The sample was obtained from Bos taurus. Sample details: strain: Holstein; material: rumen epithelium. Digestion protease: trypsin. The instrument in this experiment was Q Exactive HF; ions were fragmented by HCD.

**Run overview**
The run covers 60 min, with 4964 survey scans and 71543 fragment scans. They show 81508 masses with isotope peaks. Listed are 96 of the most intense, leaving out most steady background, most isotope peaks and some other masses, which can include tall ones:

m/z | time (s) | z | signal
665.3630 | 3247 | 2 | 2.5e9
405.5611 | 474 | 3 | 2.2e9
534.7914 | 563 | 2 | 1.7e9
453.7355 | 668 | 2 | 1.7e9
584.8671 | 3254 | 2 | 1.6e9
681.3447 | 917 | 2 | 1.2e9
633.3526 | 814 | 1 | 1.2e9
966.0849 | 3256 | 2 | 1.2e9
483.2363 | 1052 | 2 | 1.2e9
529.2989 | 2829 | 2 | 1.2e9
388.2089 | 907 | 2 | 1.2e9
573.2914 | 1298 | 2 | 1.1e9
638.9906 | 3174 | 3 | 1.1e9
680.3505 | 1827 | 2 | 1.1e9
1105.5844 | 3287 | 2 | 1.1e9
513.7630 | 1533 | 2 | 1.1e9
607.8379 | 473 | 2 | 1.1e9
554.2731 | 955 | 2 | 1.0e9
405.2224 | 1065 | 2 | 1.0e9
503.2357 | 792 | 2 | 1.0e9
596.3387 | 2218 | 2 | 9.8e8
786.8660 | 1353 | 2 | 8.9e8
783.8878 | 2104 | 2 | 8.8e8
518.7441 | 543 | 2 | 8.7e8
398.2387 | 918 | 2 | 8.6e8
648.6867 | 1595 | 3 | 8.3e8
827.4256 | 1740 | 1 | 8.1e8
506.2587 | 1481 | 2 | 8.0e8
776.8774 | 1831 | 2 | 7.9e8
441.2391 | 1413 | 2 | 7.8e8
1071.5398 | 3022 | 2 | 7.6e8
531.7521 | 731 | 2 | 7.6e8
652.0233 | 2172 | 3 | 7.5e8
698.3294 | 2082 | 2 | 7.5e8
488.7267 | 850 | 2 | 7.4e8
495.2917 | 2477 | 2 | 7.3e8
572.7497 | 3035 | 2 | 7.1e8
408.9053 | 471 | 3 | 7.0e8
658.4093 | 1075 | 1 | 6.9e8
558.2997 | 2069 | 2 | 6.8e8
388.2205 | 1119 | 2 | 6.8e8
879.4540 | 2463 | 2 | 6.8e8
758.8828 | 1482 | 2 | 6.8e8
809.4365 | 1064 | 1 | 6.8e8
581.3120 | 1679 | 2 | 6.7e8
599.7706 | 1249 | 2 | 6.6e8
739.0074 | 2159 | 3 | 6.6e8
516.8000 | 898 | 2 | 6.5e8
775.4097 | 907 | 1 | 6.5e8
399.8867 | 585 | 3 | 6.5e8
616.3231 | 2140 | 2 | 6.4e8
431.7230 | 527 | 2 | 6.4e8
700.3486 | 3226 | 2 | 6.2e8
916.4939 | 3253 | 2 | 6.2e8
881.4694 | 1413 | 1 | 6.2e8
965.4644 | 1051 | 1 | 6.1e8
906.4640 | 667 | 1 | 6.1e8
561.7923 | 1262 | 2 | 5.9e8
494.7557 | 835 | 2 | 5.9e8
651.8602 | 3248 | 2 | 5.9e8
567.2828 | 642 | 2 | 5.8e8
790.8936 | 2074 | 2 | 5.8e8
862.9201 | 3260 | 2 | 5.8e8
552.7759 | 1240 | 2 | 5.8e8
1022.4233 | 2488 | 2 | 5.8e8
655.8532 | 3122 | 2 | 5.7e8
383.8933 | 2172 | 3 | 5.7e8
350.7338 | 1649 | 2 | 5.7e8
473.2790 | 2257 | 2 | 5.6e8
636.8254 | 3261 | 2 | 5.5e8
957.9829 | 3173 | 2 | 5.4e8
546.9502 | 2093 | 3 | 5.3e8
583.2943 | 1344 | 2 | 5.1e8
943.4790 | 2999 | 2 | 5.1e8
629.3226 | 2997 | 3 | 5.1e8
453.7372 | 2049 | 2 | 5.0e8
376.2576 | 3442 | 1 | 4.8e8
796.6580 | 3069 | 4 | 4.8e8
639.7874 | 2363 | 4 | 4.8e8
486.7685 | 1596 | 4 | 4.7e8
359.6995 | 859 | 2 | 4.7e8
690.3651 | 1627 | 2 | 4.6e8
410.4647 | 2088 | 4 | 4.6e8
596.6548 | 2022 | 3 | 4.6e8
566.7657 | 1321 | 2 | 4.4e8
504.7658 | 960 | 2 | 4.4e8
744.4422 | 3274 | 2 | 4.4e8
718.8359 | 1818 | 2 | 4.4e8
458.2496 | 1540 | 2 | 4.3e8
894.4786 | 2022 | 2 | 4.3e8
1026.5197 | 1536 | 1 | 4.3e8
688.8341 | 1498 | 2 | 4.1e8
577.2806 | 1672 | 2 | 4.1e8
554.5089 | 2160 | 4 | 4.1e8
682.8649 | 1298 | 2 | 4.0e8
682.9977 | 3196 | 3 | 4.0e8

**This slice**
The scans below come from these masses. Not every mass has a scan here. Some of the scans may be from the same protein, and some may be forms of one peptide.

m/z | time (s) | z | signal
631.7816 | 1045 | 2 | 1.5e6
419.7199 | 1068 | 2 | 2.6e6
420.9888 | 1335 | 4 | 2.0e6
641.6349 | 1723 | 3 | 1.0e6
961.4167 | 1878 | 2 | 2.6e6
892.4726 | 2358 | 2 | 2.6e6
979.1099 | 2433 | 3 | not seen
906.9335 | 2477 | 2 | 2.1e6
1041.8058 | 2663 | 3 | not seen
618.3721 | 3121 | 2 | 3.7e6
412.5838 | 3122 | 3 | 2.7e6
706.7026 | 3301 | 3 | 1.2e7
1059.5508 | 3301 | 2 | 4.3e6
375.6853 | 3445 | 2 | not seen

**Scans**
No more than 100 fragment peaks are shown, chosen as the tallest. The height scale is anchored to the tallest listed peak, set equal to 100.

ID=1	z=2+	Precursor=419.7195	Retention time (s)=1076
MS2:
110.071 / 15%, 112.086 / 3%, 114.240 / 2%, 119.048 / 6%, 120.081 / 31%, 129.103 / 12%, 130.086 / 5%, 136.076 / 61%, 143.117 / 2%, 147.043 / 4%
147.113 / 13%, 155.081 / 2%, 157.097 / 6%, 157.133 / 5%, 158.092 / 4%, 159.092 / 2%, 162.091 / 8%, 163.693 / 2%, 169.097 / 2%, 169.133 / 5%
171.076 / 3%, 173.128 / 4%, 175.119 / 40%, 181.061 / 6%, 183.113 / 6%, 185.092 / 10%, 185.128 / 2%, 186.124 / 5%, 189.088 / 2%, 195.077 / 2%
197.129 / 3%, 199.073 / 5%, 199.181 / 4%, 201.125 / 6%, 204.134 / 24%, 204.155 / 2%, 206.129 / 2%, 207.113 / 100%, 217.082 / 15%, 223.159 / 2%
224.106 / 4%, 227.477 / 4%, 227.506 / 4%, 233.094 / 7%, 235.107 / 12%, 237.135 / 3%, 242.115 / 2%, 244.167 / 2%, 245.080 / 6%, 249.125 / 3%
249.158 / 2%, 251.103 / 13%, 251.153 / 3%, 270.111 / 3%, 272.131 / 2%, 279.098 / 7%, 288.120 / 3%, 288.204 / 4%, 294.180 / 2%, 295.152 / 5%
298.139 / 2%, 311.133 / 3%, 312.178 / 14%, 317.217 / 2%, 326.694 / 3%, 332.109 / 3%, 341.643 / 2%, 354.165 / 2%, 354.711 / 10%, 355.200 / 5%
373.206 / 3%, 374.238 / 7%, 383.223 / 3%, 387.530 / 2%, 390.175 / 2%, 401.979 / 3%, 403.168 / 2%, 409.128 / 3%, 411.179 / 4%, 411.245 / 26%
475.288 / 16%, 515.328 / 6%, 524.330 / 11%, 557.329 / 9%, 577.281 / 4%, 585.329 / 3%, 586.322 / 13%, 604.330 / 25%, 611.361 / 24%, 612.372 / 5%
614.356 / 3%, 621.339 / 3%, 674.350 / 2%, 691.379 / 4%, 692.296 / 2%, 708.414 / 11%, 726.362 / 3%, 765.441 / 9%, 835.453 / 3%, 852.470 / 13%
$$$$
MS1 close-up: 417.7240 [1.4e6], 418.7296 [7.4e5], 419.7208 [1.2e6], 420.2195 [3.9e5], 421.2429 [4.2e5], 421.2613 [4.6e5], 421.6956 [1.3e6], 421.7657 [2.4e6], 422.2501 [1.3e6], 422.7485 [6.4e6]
Best hit: SFETGIGK
Estimated probability: 99%
Peak identities: 120.081 is immonium F | 129.103 is y1-H2O | 130.086 is y1-NH3 | 147.113 is y1 | 186.124 is y2-H2O | 204.134 is y2 | 207.113 is a2 | 235.107 is b2 | 270.111 is int ETG-H2O | 288.120 is int ETG | 317.217 is y3 | 374.238 is y4 | 475.288 is y5 | 586.322 is y6-H2O | 604.330 is y6

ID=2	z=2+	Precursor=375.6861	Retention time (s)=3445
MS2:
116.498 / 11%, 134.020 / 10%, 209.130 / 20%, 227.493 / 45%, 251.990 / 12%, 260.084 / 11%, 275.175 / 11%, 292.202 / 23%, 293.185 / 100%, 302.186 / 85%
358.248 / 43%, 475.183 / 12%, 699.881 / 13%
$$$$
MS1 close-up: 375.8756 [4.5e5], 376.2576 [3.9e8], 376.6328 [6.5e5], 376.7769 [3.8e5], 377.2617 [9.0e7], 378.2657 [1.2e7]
Best hit: no reliable match

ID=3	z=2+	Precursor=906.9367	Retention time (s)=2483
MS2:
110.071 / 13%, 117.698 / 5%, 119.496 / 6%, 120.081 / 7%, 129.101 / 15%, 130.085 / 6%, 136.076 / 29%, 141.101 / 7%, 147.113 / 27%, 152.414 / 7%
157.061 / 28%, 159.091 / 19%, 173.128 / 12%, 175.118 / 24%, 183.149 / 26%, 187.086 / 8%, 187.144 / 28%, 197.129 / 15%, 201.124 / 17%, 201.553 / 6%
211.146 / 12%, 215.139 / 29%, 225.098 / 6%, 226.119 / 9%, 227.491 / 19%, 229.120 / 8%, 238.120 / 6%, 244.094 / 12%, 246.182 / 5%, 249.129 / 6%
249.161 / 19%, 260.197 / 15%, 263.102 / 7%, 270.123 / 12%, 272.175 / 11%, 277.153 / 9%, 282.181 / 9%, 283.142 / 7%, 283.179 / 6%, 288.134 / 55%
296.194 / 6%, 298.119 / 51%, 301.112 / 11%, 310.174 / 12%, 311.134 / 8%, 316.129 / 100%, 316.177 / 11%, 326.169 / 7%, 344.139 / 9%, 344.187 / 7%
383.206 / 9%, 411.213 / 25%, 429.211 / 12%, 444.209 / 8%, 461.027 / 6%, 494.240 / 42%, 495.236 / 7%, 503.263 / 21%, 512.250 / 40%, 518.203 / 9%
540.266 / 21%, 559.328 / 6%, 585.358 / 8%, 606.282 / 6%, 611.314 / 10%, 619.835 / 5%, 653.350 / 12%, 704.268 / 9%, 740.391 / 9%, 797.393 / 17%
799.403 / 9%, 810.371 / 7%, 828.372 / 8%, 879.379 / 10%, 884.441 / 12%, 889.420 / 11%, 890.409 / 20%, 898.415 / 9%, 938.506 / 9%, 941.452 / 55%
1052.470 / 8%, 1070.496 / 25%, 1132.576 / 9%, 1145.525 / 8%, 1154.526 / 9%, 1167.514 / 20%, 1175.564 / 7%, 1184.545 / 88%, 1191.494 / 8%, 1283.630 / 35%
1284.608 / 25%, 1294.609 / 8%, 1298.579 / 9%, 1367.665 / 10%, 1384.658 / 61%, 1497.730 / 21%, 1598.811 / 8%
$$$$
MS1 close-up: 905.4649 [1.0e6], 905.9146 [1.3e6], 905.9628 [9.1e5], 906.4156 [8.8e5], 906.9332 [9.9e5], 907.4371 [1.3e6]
Best hit: EWITVNEGSGSLETYK
Estimated probability: 99%
Peak identities: 129.101 is y1-H2O | 130.085 is y1-NH3 | 136.076 is immonium Y | 147.113 is y1 | 159.091 is immonium W | 173.128 is int TV-CO | 187.144 is int IT-CO | 197.129 is int IT-H2O | 201.124 is int TV | 215.139 is int IT | 244.094 is int NE | 288.134 is a2 | 298.119 is b2-H2O | 301.112 is int NEG | 310.174 is y2 | 316.129 is b2 | 429.211 is b3 | 444.209 is int TVNE | 512.250 is b4-H2O | 540.266 is y4 | 611.314 is b5-H2O | 653.350 is y5 | 740.391 is y6 | 797.393 is y7 | 884.441 is y8 | 898.415 is precursor-NH3²⁺ | 941.452 is y9 | 1052.470 is y10-H2O | 1070.496 is y10 | 1167.514 is y11-NH3 | 1184.545 is y11 | 1283.630 is y12 | 1384.658 is y13 | 1497.730 is y14

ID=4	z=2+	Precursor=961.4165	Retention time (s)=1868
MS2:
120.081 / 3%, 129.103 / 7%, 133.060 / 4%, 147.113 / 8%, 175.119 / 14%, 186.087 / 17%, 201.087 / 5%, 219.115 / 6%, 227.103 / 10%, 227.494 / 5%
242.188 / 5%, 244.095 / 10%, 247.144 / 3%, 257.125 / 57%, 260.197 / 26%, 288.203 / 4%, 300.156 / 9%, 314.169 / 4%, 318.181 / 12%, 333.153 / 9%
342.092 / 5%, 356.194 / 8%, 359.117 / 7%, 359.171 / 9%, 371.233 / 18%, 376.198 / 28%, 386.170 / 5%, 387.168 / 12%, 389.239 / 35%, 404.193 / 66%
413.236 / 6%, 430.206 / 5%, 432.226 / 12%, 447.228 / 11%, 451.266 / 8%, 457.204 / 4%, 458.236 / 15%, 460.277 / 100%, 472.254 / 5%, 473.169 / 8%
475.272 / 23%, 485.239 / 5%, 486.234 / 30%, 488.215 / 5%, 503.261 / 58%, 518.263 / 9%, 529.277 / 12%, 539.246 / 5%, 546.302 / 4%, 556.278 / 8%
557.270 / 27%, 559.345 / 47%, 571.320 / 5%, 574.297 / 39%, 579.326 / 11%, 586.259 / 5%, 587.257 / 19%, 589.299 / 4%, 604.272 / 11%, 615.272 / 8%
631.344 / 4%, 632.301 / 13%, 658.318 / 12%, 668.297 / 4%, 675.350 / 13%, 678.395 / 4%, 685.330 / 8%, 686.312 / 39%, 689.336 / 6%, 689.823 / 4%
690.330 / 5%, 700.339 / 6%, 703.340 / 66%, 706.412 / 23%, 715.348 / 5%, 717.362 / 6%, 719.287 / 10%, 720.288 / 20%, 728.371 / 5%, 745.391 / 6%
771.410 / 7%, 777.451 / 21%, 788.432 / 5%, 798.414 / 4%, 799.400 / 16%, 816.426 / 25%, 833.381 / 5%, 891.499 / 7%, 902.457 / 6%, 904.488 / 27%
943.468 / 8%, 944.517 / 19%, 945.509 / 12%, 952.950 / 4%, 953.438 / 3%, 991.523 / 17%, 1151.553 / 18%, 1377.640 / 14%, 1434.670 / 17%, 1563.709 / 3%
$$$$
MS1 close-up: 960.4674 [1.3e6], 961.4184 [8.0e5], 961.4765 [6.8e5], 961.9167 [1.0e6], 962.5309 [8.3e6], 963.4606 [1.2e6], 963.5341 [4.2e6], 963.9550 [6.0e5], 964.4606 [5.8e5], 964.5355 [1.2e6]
Best hit: DQDEGPEC(cam)SPEVQYIR
Estimated probability: 90%
Peak identities: 175.119 is y1 | 244.095 is b2 | 288.203 is y2 | 342.092 is b3-NH3 | 359.117 is b3 | 451.266 is y3 | 579.326 is y4 | 678.395 is y5 | 904.488 is y7 | 991.523 is y8 | 1151.553 is y9 | 1377.640 is y11 | 1434.670 is y12 | 1563.709 is y13

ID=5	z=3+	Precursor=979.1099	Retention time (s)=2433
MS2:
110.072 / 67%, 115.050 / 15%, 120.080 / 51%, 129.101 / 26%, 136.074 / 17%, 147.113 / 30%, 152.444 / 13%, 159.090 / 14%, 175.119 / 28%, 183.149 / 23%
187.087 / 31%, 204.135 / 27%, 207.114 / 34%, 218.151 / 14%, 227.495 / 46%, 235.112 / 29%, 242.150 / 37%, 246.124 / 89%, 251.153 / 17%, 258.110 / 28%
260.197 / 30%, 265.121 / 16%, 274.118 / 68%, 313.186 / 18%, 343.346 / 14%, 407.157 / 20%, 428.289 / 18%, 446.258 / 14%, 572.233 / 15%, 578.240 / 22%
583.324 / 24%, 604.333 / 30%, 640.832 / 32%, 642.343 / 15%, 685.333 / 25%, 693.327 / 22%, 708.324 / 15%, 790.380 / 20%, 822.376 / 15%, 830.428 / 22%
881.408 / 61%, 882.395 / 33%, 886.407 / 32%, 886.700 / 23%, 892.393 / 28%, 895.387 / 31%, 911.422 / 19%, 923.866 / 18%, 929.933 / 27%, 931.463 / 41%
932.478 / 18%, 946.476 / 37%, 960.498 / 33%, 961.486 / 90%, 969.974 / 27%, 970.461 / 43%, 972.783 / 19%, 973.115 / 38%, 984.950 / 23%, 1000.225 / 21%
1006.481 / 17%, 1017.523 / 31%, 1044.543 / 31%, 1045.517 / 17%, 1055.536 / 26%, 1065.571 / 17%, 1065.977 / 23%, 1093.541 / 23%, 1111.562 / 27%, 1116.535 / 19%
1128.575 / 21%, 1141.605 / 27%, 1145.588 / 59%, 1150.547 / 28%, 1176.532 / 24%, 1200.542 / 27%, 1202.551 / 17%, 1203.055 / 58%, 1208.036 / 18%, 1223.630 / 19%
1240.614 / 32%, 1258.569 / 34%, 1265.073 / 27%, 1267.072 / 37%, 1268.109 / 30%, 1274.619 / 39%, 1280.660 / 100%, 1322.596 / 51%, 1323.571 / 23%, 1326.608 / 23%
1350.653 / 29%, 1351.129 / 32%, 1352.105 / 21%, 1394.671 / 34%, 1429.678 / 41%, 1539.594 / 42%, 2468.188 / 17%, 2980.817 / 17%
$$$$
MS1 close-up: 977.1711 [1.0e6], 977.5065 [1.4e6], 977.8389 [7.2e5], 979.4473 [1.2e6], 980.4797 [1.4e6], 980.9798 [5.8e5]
Best hit: FSGDLDDQTC(cam)REDLHTLFSNHGEIK as its M+1 isotope
Estimated probability: 85%
Peak identities: 110.072 is immonium H | 120.080 is immonium F | 129.101 is y1-H2O | 147.113 is y1 | 207.114 is a2 | 235.112 is b2 | 260.197 is y2 | 274.118 is b3-H2O | 407.157 is b4 | 446.258 is y4 | 583.324 is y5 | 895.387 is b15²⁺ | 931.463 is y8 | 969.974 is y16-NH3²⁺ | 972.783 is precursor-H2O³⁺ | 973.115 is precursor-NH3³⁺ | 1044.543 is y9 | 1128.575 is y10-NH3 | 1145.588 is y10 | 1150.547 is y19²⁺ | 1176.532 is b20²⁺ | 1208.036 is y20²⁺ | 1539.594 is b13

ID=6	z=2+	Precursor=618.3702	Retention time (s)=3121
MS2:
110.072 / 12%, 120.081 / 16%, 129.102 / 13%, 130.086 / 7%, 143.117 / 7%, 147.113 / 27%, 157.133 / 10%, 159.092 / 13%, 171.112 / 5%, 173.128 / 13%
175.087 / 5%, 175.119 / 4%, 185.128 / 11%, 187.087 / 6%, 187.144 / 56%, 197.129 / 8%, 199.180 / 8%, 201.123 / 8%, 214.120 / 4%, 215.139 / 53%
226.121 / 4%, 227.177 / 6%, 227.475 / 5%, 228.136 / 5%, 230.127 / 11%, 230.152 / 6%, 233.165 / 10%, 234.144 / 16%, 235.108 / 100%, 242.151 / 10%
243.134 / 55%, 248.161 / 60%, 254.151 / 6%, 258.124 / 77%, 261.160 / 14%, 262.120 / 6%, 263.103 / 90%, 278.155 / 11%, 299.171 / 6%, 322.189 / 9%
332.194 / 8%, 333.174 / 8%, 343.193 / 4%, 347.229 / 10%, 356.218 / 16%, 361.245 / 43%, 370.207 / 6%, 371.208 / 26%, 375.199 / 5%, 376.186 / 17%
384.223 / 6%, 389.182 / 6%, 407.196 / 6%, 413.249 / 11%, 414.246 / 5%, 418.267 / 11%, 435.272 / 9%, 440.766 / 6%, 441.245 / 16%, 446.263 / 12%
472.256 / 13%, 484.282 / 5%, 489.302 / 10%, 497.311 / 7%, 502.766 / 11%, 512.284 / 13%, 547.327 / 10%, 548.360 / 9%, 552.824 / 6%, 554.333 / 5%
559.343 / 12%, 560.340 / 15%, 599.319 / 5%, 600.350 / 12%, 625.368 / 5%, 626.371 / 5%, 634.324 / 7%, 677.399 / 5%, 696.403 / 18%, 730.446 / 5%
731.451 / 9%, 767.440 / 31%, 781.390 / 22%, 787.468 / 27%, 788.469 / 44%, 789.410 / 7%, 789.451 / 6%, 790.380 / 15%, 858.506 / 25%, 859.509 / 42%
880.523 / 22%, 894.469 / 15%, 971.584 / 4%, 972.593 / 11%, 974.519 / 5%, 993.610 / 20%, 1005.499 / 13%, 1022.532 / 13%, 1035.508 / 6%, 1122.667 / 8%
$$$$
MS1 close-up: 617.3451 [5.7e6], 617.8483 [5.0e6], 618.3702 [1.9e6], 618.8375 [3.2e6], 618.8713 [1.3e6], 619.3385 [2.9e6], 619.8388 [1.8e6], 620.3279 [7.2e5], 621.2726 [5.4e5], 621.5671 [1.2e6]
Best hit: LELLAHLLGEK
Estimated probability: 99%
Peak identities: 110.072 is immonium H | 129.102 is y1-H2O | 130.086 is y1-NH3 | 147.113 is y1 | 215.139 is a2 | 243.134 is b2 | 322.189 is int LAH | 333.174 is y3 | 356.218 is b3 | 384.223 is y7²⁺ | 435.272 is int LLAH | 440.766 is y8²⁺ | 446.263 is y4 | 497.311 is y9²⁺ | 552.824 is y10-H2O²⁺ | 559.343 is y5 | 677.399 is b6 | 696.403 is y6 | 767.440 is y7 | 880.523 is y8 | 993.610 is y9
Probably co-isolated: DFLAGGIAAAISK, charge 2, m/z 617.34; its peaks: 234.144 is y2 | 263.103 is b2 | 347.229 is y3 | 376.186 is b3 | 418.267 is y4 | 489.302 is y5 | 560.340 is y6 | 730.446 is y8 | 787.468 is y9 | 858.506 is y10 | 971.584 is y11

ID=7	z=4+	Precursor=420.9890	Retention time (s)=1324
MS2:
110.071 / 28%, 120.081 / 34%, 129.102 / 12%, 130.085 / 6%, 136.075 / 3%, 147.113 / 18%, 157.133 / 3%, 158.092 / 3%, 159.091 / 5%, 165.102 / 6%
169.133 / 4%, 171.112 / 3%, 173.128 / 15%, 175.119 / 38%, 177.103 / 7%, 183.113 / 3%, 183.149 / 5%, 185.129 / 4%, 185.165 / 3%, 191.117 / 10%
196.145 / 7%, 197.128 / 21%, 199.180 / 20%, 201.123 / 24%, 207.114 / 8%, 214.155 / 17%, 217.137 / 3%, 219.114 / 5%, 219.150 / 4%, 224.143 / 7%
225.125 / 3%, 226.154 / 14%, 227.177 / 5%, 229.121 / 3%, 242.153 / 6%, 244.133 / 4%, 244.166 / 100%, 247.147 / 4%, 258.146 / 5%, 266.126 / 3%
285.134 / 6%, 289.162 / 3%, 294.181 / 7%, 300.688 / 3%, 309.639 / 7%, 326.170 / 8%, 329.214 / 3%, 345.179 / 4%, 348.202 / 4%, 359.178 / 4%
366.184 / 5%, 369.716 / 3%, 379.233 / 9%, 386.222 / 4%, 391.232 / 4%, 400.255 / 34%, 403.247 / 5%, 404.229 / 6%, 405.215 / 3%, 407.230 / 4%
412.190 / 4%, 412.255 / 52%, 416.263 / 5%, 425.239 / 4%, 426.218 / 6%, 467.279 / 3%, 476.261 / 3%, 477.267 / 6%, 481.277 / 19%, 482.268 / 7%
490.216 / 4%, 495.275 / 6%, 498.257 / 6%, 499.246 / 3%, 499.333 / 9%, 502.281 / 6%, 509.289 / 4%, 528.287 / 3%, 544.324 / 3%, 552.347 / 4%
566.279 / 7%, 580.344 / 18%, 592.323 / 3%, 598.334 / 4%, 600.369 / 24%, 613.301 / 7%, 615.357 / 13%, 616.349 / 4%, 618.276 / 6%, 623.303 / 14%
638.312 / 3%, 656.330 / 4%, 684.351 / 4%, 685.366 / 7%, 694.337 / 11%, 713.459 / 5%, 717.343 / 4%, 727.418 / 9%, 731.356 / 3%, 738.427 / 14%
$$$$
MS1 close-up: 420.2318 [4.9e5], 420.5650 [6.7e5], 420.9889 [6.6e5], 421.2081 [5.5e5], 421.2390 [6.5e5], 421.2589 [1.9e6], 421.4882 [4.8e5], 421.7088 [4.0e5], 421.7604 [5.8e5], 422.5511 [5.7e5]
Best hit: LLSQHHQVPIHFPK
Estimated probability: 90%
Peak identities: 110.071 is immonium H | 120.081 is immonium F | 129.102 is y1-H2O | 130.085 is y1-NH3 | 147.113 is y1 | 199.180 is a2 | 226.154 is y2-H2O | 227.177 is b2 | 244.166 is y2 | 348.202 is int PIH | 369.716 is y6²⁺ | 391.232 is y3 | 425.239 is b4-NH3 | 490.216 is int SQHH | 528.287 is y4 | 592.323 is int PIHFP | 738.427 is y6

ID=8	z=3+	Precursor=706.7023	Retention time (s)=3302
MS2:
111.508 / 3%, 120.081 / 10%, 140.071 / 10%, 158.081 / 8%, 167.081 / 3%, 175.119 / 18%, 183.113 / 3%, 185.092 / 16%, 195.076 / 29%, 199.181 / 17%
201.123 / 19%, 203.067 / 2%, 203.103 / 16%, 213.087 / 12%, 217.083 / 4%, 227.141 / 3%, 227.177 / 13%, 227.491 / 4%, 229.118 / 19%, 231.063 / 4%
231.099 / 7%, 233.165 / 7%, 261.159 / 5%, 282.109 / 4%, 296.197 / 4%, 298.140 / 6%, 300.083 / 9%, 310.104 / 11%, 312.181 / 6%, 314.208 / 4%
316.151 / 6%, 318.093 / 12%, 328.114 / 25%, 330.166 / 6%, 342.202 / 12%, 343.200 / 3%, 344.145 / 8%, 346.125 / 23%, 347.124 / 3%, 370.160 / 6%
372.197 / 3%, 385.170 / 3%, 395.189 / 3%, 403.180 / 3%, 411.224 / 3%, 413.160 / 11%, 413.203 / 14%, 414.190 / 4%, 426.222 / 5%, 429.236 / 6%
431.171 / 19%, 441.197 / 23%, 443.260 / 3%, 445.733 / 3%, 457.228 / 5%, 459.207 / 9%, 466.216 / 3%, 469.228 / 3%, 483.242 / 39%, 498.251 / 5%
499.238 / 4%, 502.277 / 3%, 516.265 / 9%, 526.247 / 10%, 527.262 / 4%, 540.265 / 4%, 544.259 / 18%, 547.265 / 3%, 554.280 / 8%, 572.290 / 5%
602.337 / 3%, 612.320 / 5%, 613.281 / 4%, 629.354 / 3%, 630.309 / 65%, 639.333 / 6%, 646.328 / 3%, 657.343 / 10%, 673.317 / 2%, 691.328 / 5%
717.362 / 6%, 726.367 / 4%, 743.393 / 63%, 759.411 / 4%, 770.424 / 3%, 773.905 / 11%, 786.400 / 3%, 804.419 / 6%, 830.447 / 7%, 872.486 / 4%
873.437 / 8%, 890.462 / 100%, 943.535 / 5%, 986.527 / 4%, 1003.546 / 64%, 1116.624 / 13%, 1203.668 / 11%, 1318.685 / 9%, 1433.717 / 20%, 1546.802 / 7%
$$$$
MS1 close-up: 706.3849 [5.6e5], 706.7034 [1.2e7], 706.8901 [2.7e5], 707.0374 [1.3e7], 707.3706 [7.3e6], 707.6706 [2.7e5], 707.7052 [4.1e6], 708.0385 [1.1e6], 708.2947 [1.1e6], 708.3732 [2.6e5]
Best hit: ETDLLLDDSLLFLFGNHR
Estimated probability: 99%
Peak identities: 120.081 is immonium F | 175.119 is y1 | 183.113 is int SL-H2O | 199.181 is int LL-CO | 201.123 is int SL | 203.067 is int DS | 203.103 is a2 | 213.087 is b2-H2O | 217.083 is int TD | 227.177 is int LL | 229.118 is int DL | 231.063 is int DD | 231.099 is b2 | 233.165 is int LF-CO | 261.159 is int LF | 296.197 is int SLL-H2O | 298.140 is int DSL-H2O | 300.083 is int DDS-H2O | 312.181 is y2 | 314.208 is int SLL | 316.151 is int DSL | 318.093 is int DDS | 328.114 is b3-H2O | 330.166 is int TDL | 342.202 is int DLL | 344.145 is int LDD | 346.125 is b3 | 372.197 is y6²⁺ | 426.222 is y3 | 429.236 is int DSLL | 441.197 is b4-H2O | 445.733 is y7²⁺ | 457.228 is int LLDD | 459.207 is b4 | 466.216 is y4-NH3 | 483.242 is y4 | 502.277 is y8²⁺ | 554.280 is b5-H2O | 572.290 is b5 | 602.337 is y10²⁺ | 613.281 is y5-NH3 | 630.309 is y5 | 717.362 is y12²⁺ | 726.367 is y6-NH3 | 743.393 is y6 | 773.905 is y13²⁺ | 830.447 is y14²⁺ | 873.437 is y7-NH3 | 890.462 is y7 | 986.527 is y8-NH3 | 1003.546 is y8 | 1116.624 is y9 | 1203.668 is y10 | 1318.685 is y11 | 1433.717 is y12 | 1546.802 is y13

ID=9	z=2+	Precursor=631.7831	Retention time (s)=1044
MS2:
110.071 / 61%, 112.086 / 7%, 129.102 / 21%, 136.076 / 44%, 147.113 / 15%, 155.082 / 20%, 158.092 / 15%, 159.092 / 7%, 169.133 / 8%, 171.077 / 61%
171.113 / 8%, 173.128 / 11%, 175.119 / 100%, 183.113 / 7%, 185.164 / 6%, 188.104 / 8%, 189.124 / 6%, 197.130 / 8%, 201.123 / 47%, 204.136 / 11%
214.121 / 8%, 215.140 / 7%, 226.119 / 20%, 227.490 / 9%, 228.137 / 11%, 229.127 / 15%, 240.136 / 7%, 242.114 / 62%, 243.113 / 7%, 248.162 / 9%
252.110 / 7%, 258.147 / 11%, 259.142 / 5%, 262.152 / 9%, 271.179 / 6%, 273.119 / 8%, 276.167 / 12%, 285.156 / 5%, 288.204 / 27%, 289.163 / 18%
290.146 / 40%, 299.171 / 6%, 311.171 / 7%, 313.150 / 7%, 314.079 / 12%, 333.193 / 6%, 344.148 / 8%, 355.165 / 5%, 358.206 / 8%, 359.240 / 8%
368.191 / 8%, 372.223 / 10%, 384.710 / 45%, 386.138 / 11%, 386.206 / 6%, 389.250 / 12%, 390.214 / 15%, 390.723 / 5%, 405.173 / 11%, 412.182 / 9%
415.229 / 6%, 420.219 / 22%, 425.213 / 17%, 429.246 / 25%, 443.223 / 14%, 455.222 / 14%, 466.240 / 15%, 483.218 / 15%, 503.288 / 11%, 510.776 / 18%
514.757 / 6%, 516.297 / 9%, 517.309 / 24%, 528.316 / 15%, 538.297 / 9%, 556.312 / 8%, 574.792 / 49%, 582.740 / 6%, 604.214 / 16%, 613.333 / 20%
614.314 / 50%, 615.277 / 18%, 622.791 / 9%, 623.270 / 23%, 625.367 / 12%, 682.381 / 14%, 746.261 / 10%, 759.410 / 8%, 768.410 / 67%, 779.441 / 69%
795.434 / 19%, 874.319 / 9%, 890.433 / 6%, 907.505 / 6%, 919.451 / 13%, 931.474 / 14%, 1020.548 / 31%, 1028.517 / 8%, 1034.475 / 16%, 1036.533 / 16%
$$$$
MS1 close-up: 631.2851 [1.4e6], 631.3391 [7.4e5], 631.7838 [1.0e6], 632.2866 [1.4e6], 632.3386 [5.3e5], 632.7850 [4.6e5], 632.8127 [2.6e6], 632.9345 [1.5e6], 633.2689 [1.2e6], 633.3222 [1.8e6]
Best hit: C(pyrocam)STYHNQLTR
Estimated probability: 70%
Peak identities: 110.071 is immonium H | 112.086 is immonium R-NH3 | 136.076 is immonium Y | 158.092 is y1-NH3 | 175.119 is y1 | 259.142 is y2-NH3 | 276.167 is y2 | 314.079 is b3-H2O | 372.223 is y3-NH3 | 384.710 is y6²⁺ | 389.250 is y3 | 466.240 is y7²⁺ | 517.309 is y4 | 623.270 is precursor-NH3²⁺ | 746.261 is b6 | 768.410 is y6 | 874.319 is b7 | 931.474 is y7

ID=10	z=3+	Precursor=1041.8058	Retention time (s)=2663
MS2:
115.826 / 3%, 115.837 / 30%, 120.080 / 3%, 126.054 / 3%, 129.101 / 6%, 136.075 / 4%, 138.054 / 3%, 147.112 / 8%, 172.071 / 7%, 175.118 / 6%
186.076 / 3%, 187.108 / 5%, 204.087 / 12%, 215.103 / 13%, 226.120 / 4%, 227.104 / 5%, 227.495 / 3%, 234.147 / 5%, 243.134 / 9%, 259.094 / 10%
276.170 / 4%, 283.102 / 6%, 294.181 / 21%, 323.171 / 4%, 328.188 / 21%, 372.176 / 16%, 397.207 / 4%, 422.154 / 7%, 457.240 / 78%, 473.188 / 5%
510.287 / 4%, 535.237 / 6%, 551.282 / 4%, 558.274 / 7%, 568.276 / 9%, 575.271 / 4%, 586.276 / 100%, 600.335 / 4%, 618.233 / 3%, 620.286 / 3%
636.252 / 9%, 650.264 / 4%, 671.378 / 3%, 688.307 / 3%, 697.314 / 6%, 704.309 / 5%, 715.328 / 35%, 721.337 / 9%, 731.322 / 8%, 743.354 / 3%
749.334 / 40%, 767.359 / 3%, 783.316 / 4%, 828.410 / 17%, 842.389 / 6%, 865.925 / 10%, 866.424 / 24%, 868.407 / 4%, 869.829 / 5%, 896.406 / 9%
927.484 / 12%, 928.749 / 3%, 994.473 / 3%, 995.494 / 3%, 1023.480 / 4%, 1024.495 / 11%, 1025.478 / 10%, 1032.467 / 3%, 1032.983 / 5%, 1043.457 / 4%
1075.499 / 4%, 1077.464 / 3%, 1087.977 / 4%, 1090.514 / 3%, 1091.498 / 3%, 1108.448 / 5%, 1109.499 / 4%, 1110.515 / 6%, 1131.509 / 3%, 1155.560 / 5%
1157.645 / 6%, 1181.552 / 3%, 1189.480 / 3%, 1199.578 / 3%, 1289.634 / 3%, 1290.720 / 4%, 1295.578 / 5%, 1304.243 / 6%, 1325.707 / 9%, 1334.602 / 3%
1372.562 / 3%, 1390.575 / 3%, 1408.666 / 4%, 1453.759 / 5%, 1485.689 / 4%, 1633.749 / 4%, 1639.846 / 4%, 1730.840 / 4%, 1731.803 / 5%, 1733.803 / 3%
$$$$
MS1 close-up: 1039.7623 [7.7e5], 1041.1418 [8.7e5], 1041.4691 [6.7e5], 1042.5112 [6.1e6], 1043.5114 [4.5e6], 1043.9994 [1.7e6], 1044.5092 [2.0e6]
Best hit: KTQPYDVYDQVEFDVPIGSRGDC(cam)YDR as its M+1 isotope
Estimated probability: 30%
Other contenders: KTQPYDVYDQ(deam)VEFDVPIGSRGDC(cam)YDR, probability 10%
Either deamidation, or the instrument picked a heavier isotope.
Peak identities (first sequence): 120.080 is immonium F | 136.075 is immonium Y | 175.118 is y1 | 715.328 is b6-H2O | 995.494 is b8 | 1110.515 is b9 | 1295.578 is y11 | 1334.602 is y22²⁺

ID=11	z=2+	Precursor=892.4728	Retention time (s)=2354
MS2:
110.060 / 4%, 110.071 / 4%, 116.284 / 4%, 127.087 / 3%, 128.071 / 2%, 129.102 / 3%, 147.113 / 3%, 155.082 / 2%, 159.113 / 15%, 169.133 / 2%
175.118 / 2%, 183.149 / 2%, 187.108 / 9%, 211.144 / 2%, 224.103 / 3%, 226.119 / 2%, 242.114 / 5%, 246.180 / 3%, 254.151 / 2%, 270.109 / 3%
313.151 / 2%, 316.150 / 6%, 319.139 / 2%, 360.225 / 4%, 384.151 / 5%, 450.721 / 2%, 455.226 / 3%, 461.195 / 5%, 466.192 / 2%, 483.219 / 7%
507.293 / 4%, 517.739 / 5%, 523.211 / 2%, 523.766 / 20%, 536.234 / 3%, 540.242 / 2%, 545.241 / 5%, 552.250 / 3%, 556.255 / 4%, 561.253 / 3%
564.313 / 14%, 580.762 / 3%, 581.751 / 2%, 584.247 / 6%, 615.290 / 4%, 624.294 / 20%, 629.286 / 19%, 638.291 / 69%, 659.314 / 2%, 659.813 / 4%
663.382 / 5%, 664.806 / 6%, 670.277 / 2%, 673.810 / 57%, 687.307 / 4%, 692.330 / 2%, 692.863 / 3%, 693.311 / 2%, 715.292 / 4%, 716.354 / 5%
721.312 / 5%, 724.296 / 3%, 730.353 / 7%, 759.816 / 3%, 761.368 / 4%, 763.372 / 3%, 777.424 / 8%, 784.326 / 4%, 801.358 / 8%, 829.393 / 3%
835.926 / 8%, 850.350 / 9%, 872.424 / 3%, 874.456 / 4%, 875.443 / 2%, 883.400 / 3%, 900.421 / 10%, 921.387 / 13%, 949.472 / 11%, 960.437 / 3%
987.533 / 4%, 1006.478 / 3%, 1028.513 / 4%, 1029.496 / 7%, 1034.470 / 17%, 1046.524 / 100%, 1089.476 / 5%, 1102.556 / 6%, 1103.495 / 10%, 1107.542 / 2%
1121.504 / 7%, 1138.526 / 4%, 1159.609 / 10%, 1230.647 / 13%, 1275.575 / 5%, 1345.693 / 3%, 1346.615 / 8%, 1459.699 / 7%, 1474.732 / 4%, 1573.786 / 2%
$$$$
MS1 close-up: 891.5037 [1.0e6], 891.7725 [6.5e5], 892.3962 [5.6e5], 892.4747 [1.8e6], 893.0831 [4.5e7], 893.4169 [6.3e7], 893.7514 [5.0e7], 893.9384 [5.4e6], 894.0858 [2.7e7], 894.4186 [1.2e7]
Best hit: IPVEDKDLINTANWR
Estimated probability: 90%
Peak identities: 175.118 is y1 | 183.149 is a2 | 211.144 is b2 | 761.368 is y6 | 835.926 is y14²⁺ | 874.456 is y7 | 987.533 is y8 | 1102.556 is y9 | 1230.647 is y10 | 1345.693 is y11 | 1474.732 is y12 | 1573.786 is y13

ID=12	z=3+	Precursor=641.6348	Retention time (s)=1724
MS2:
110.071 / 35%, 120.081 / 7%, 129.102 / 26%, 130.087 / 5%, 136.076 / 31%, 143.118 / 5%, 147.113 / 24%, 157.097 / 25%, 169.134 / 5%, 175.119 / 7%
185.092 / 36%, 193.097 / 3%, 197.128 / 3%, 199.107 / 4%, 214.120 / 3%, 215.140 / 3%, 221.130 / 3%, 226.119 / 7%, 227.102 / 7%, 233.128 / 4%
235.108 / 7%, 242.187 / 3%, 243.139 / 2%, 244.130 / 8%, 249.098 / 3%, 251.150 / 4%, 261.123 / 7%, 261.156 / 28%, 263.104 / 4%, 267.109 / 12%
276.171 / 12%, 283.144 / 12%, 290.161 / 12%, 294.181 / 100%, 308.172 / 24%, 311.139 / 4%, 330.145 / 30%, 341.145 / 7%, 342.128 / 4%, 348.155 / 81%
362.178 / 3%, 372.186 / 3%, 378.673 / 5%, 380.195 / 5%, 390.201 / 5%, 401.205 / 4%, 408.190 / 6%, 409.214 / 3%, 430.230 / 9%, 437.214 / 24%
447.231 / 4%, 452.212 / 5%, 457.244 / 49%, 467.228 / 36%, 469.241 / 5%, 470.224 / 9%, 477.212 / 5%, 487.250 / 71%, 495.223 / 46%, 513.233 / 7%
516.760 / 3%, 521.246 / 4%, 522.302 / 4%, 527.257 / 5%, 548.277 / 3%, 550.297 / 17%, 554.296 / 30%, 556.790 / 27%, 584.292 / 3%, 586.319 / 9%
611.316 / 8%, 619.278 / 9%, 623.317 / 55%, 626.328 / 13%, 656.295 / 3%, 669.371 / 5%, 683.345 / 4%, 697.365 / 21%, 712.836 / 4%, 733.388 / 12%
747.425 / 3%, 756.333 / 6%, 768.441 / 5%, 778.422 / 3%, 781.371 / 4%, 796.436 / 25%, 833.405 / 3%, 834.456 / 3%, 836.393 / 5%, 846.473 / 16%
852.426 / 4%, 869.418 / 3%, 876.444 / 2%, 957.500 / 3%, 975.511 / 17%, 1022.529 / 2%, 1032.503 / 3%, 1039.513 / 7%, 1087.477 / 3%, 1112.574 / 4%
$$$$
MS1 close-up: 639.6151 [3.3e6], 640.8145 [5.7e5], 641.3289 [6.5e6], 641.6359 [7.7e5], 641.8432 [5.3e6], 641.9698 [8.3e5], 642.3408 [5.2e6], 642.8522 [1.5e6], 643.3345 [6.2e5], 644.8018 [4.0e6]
Best hit: DFVHLSHSMLHGDGTNR
Estimated probability: 90%
Peak identities: 110.071 is immonium H | 120.081 is immonium F | 175.119 is y1 | 235.108 is a2 | 263.104 is b2 | 362.178 is b3 | 378.673 is y7²⁺ | 447.231 is y4 | 521.246 is y14³⁺ | 584.292 is b10²⁺ | 619.278 is y6 | 656.295 is y12²⁺ | 712.836 is y13²⁺ | 756.333 is y7 | 781.371 is y14²⁺ | 836.393 is b7 | 869.418 is y8 | 1087.477 is y10
Probably co-isolated: GIHELFVPENK, charge 2, m/z 641.85; its peaks: 147.113 is y1 | 261.156 is y2 | 308.172 is b3 | 437.214 is b4 | 487.250 is y4 | 550.297 is b5 | 586.319 is y5 | 697.365 is b6 | 733.388 is y6 | 796.436 is b7 | 846.473 is y7 | 975.511 is y8 | 1022.529 is b9 | 1112.574 is y9

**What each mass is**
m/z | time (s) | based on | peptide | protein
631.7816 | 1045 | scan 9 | C(pyrocam)STYHNQLTR (uncertain) | CPT2, if the peptide is right
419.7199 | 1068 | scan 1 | SFETGIGK | CPT2
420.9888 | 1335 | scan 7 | LLSQHHQVPIHFPK | GSTK1
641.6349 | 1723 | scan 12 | DFVHLSHSMLHGDGTNR | CPT2
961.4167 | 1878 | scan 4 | DQDEGPEC(cam)SPEVQYIR | DSC3
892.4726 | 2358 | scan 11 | IPVEDKDLINTANWR | DSC3
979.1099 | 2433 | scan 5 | FSGDLDDQTC(cam)REDLHTLFSNHGEIK as its M+1 isotope | SSB
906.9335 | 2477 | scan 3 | EWITVNEGSGSLETYK | DSC3
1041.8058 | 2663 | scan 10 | KTQPYDVYDQVEFDVPIGSRGDC(cam)YDR as its M+1 isotope (only a guess) | NDUFS2, if the peptide is right
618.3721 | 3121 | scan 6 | LELLAHLLGEK | GSTK1
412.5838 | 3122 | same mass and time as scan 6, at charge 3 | LELLAHLLGEK | GSTK1
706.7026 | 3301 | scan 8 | ETDLLLDDSLLFLFGNHR | PRDX5
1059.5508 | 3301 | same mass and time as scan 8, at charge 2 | ETDLLLDDSLLFLFGNHR | PRDX5
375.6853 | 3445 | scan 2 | unknown | -

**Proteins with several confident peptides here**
- Scans 1 and 12: 2 peptides of Carnitine O-palmitoyltransferase 2, mitochondrial (CPT2, Q2KJB7). These scans cover residues 86-93 and 334-350 of its 658 residues. Scan 9 may belong here too.
- Scans 3, 4 and 11: 3 peptides of Desmocollin-3 (DSC3, Q28060). These scans cover residues 375-389, 464-479 and 516-531 of its 896 residues.
- Scans 6 and 7: 2 peptides of Glutathione S-transferase kappa (GSTK1, A0AAA9TW47). These scans cover residues 72-85 and 203-213 of its 226 residues.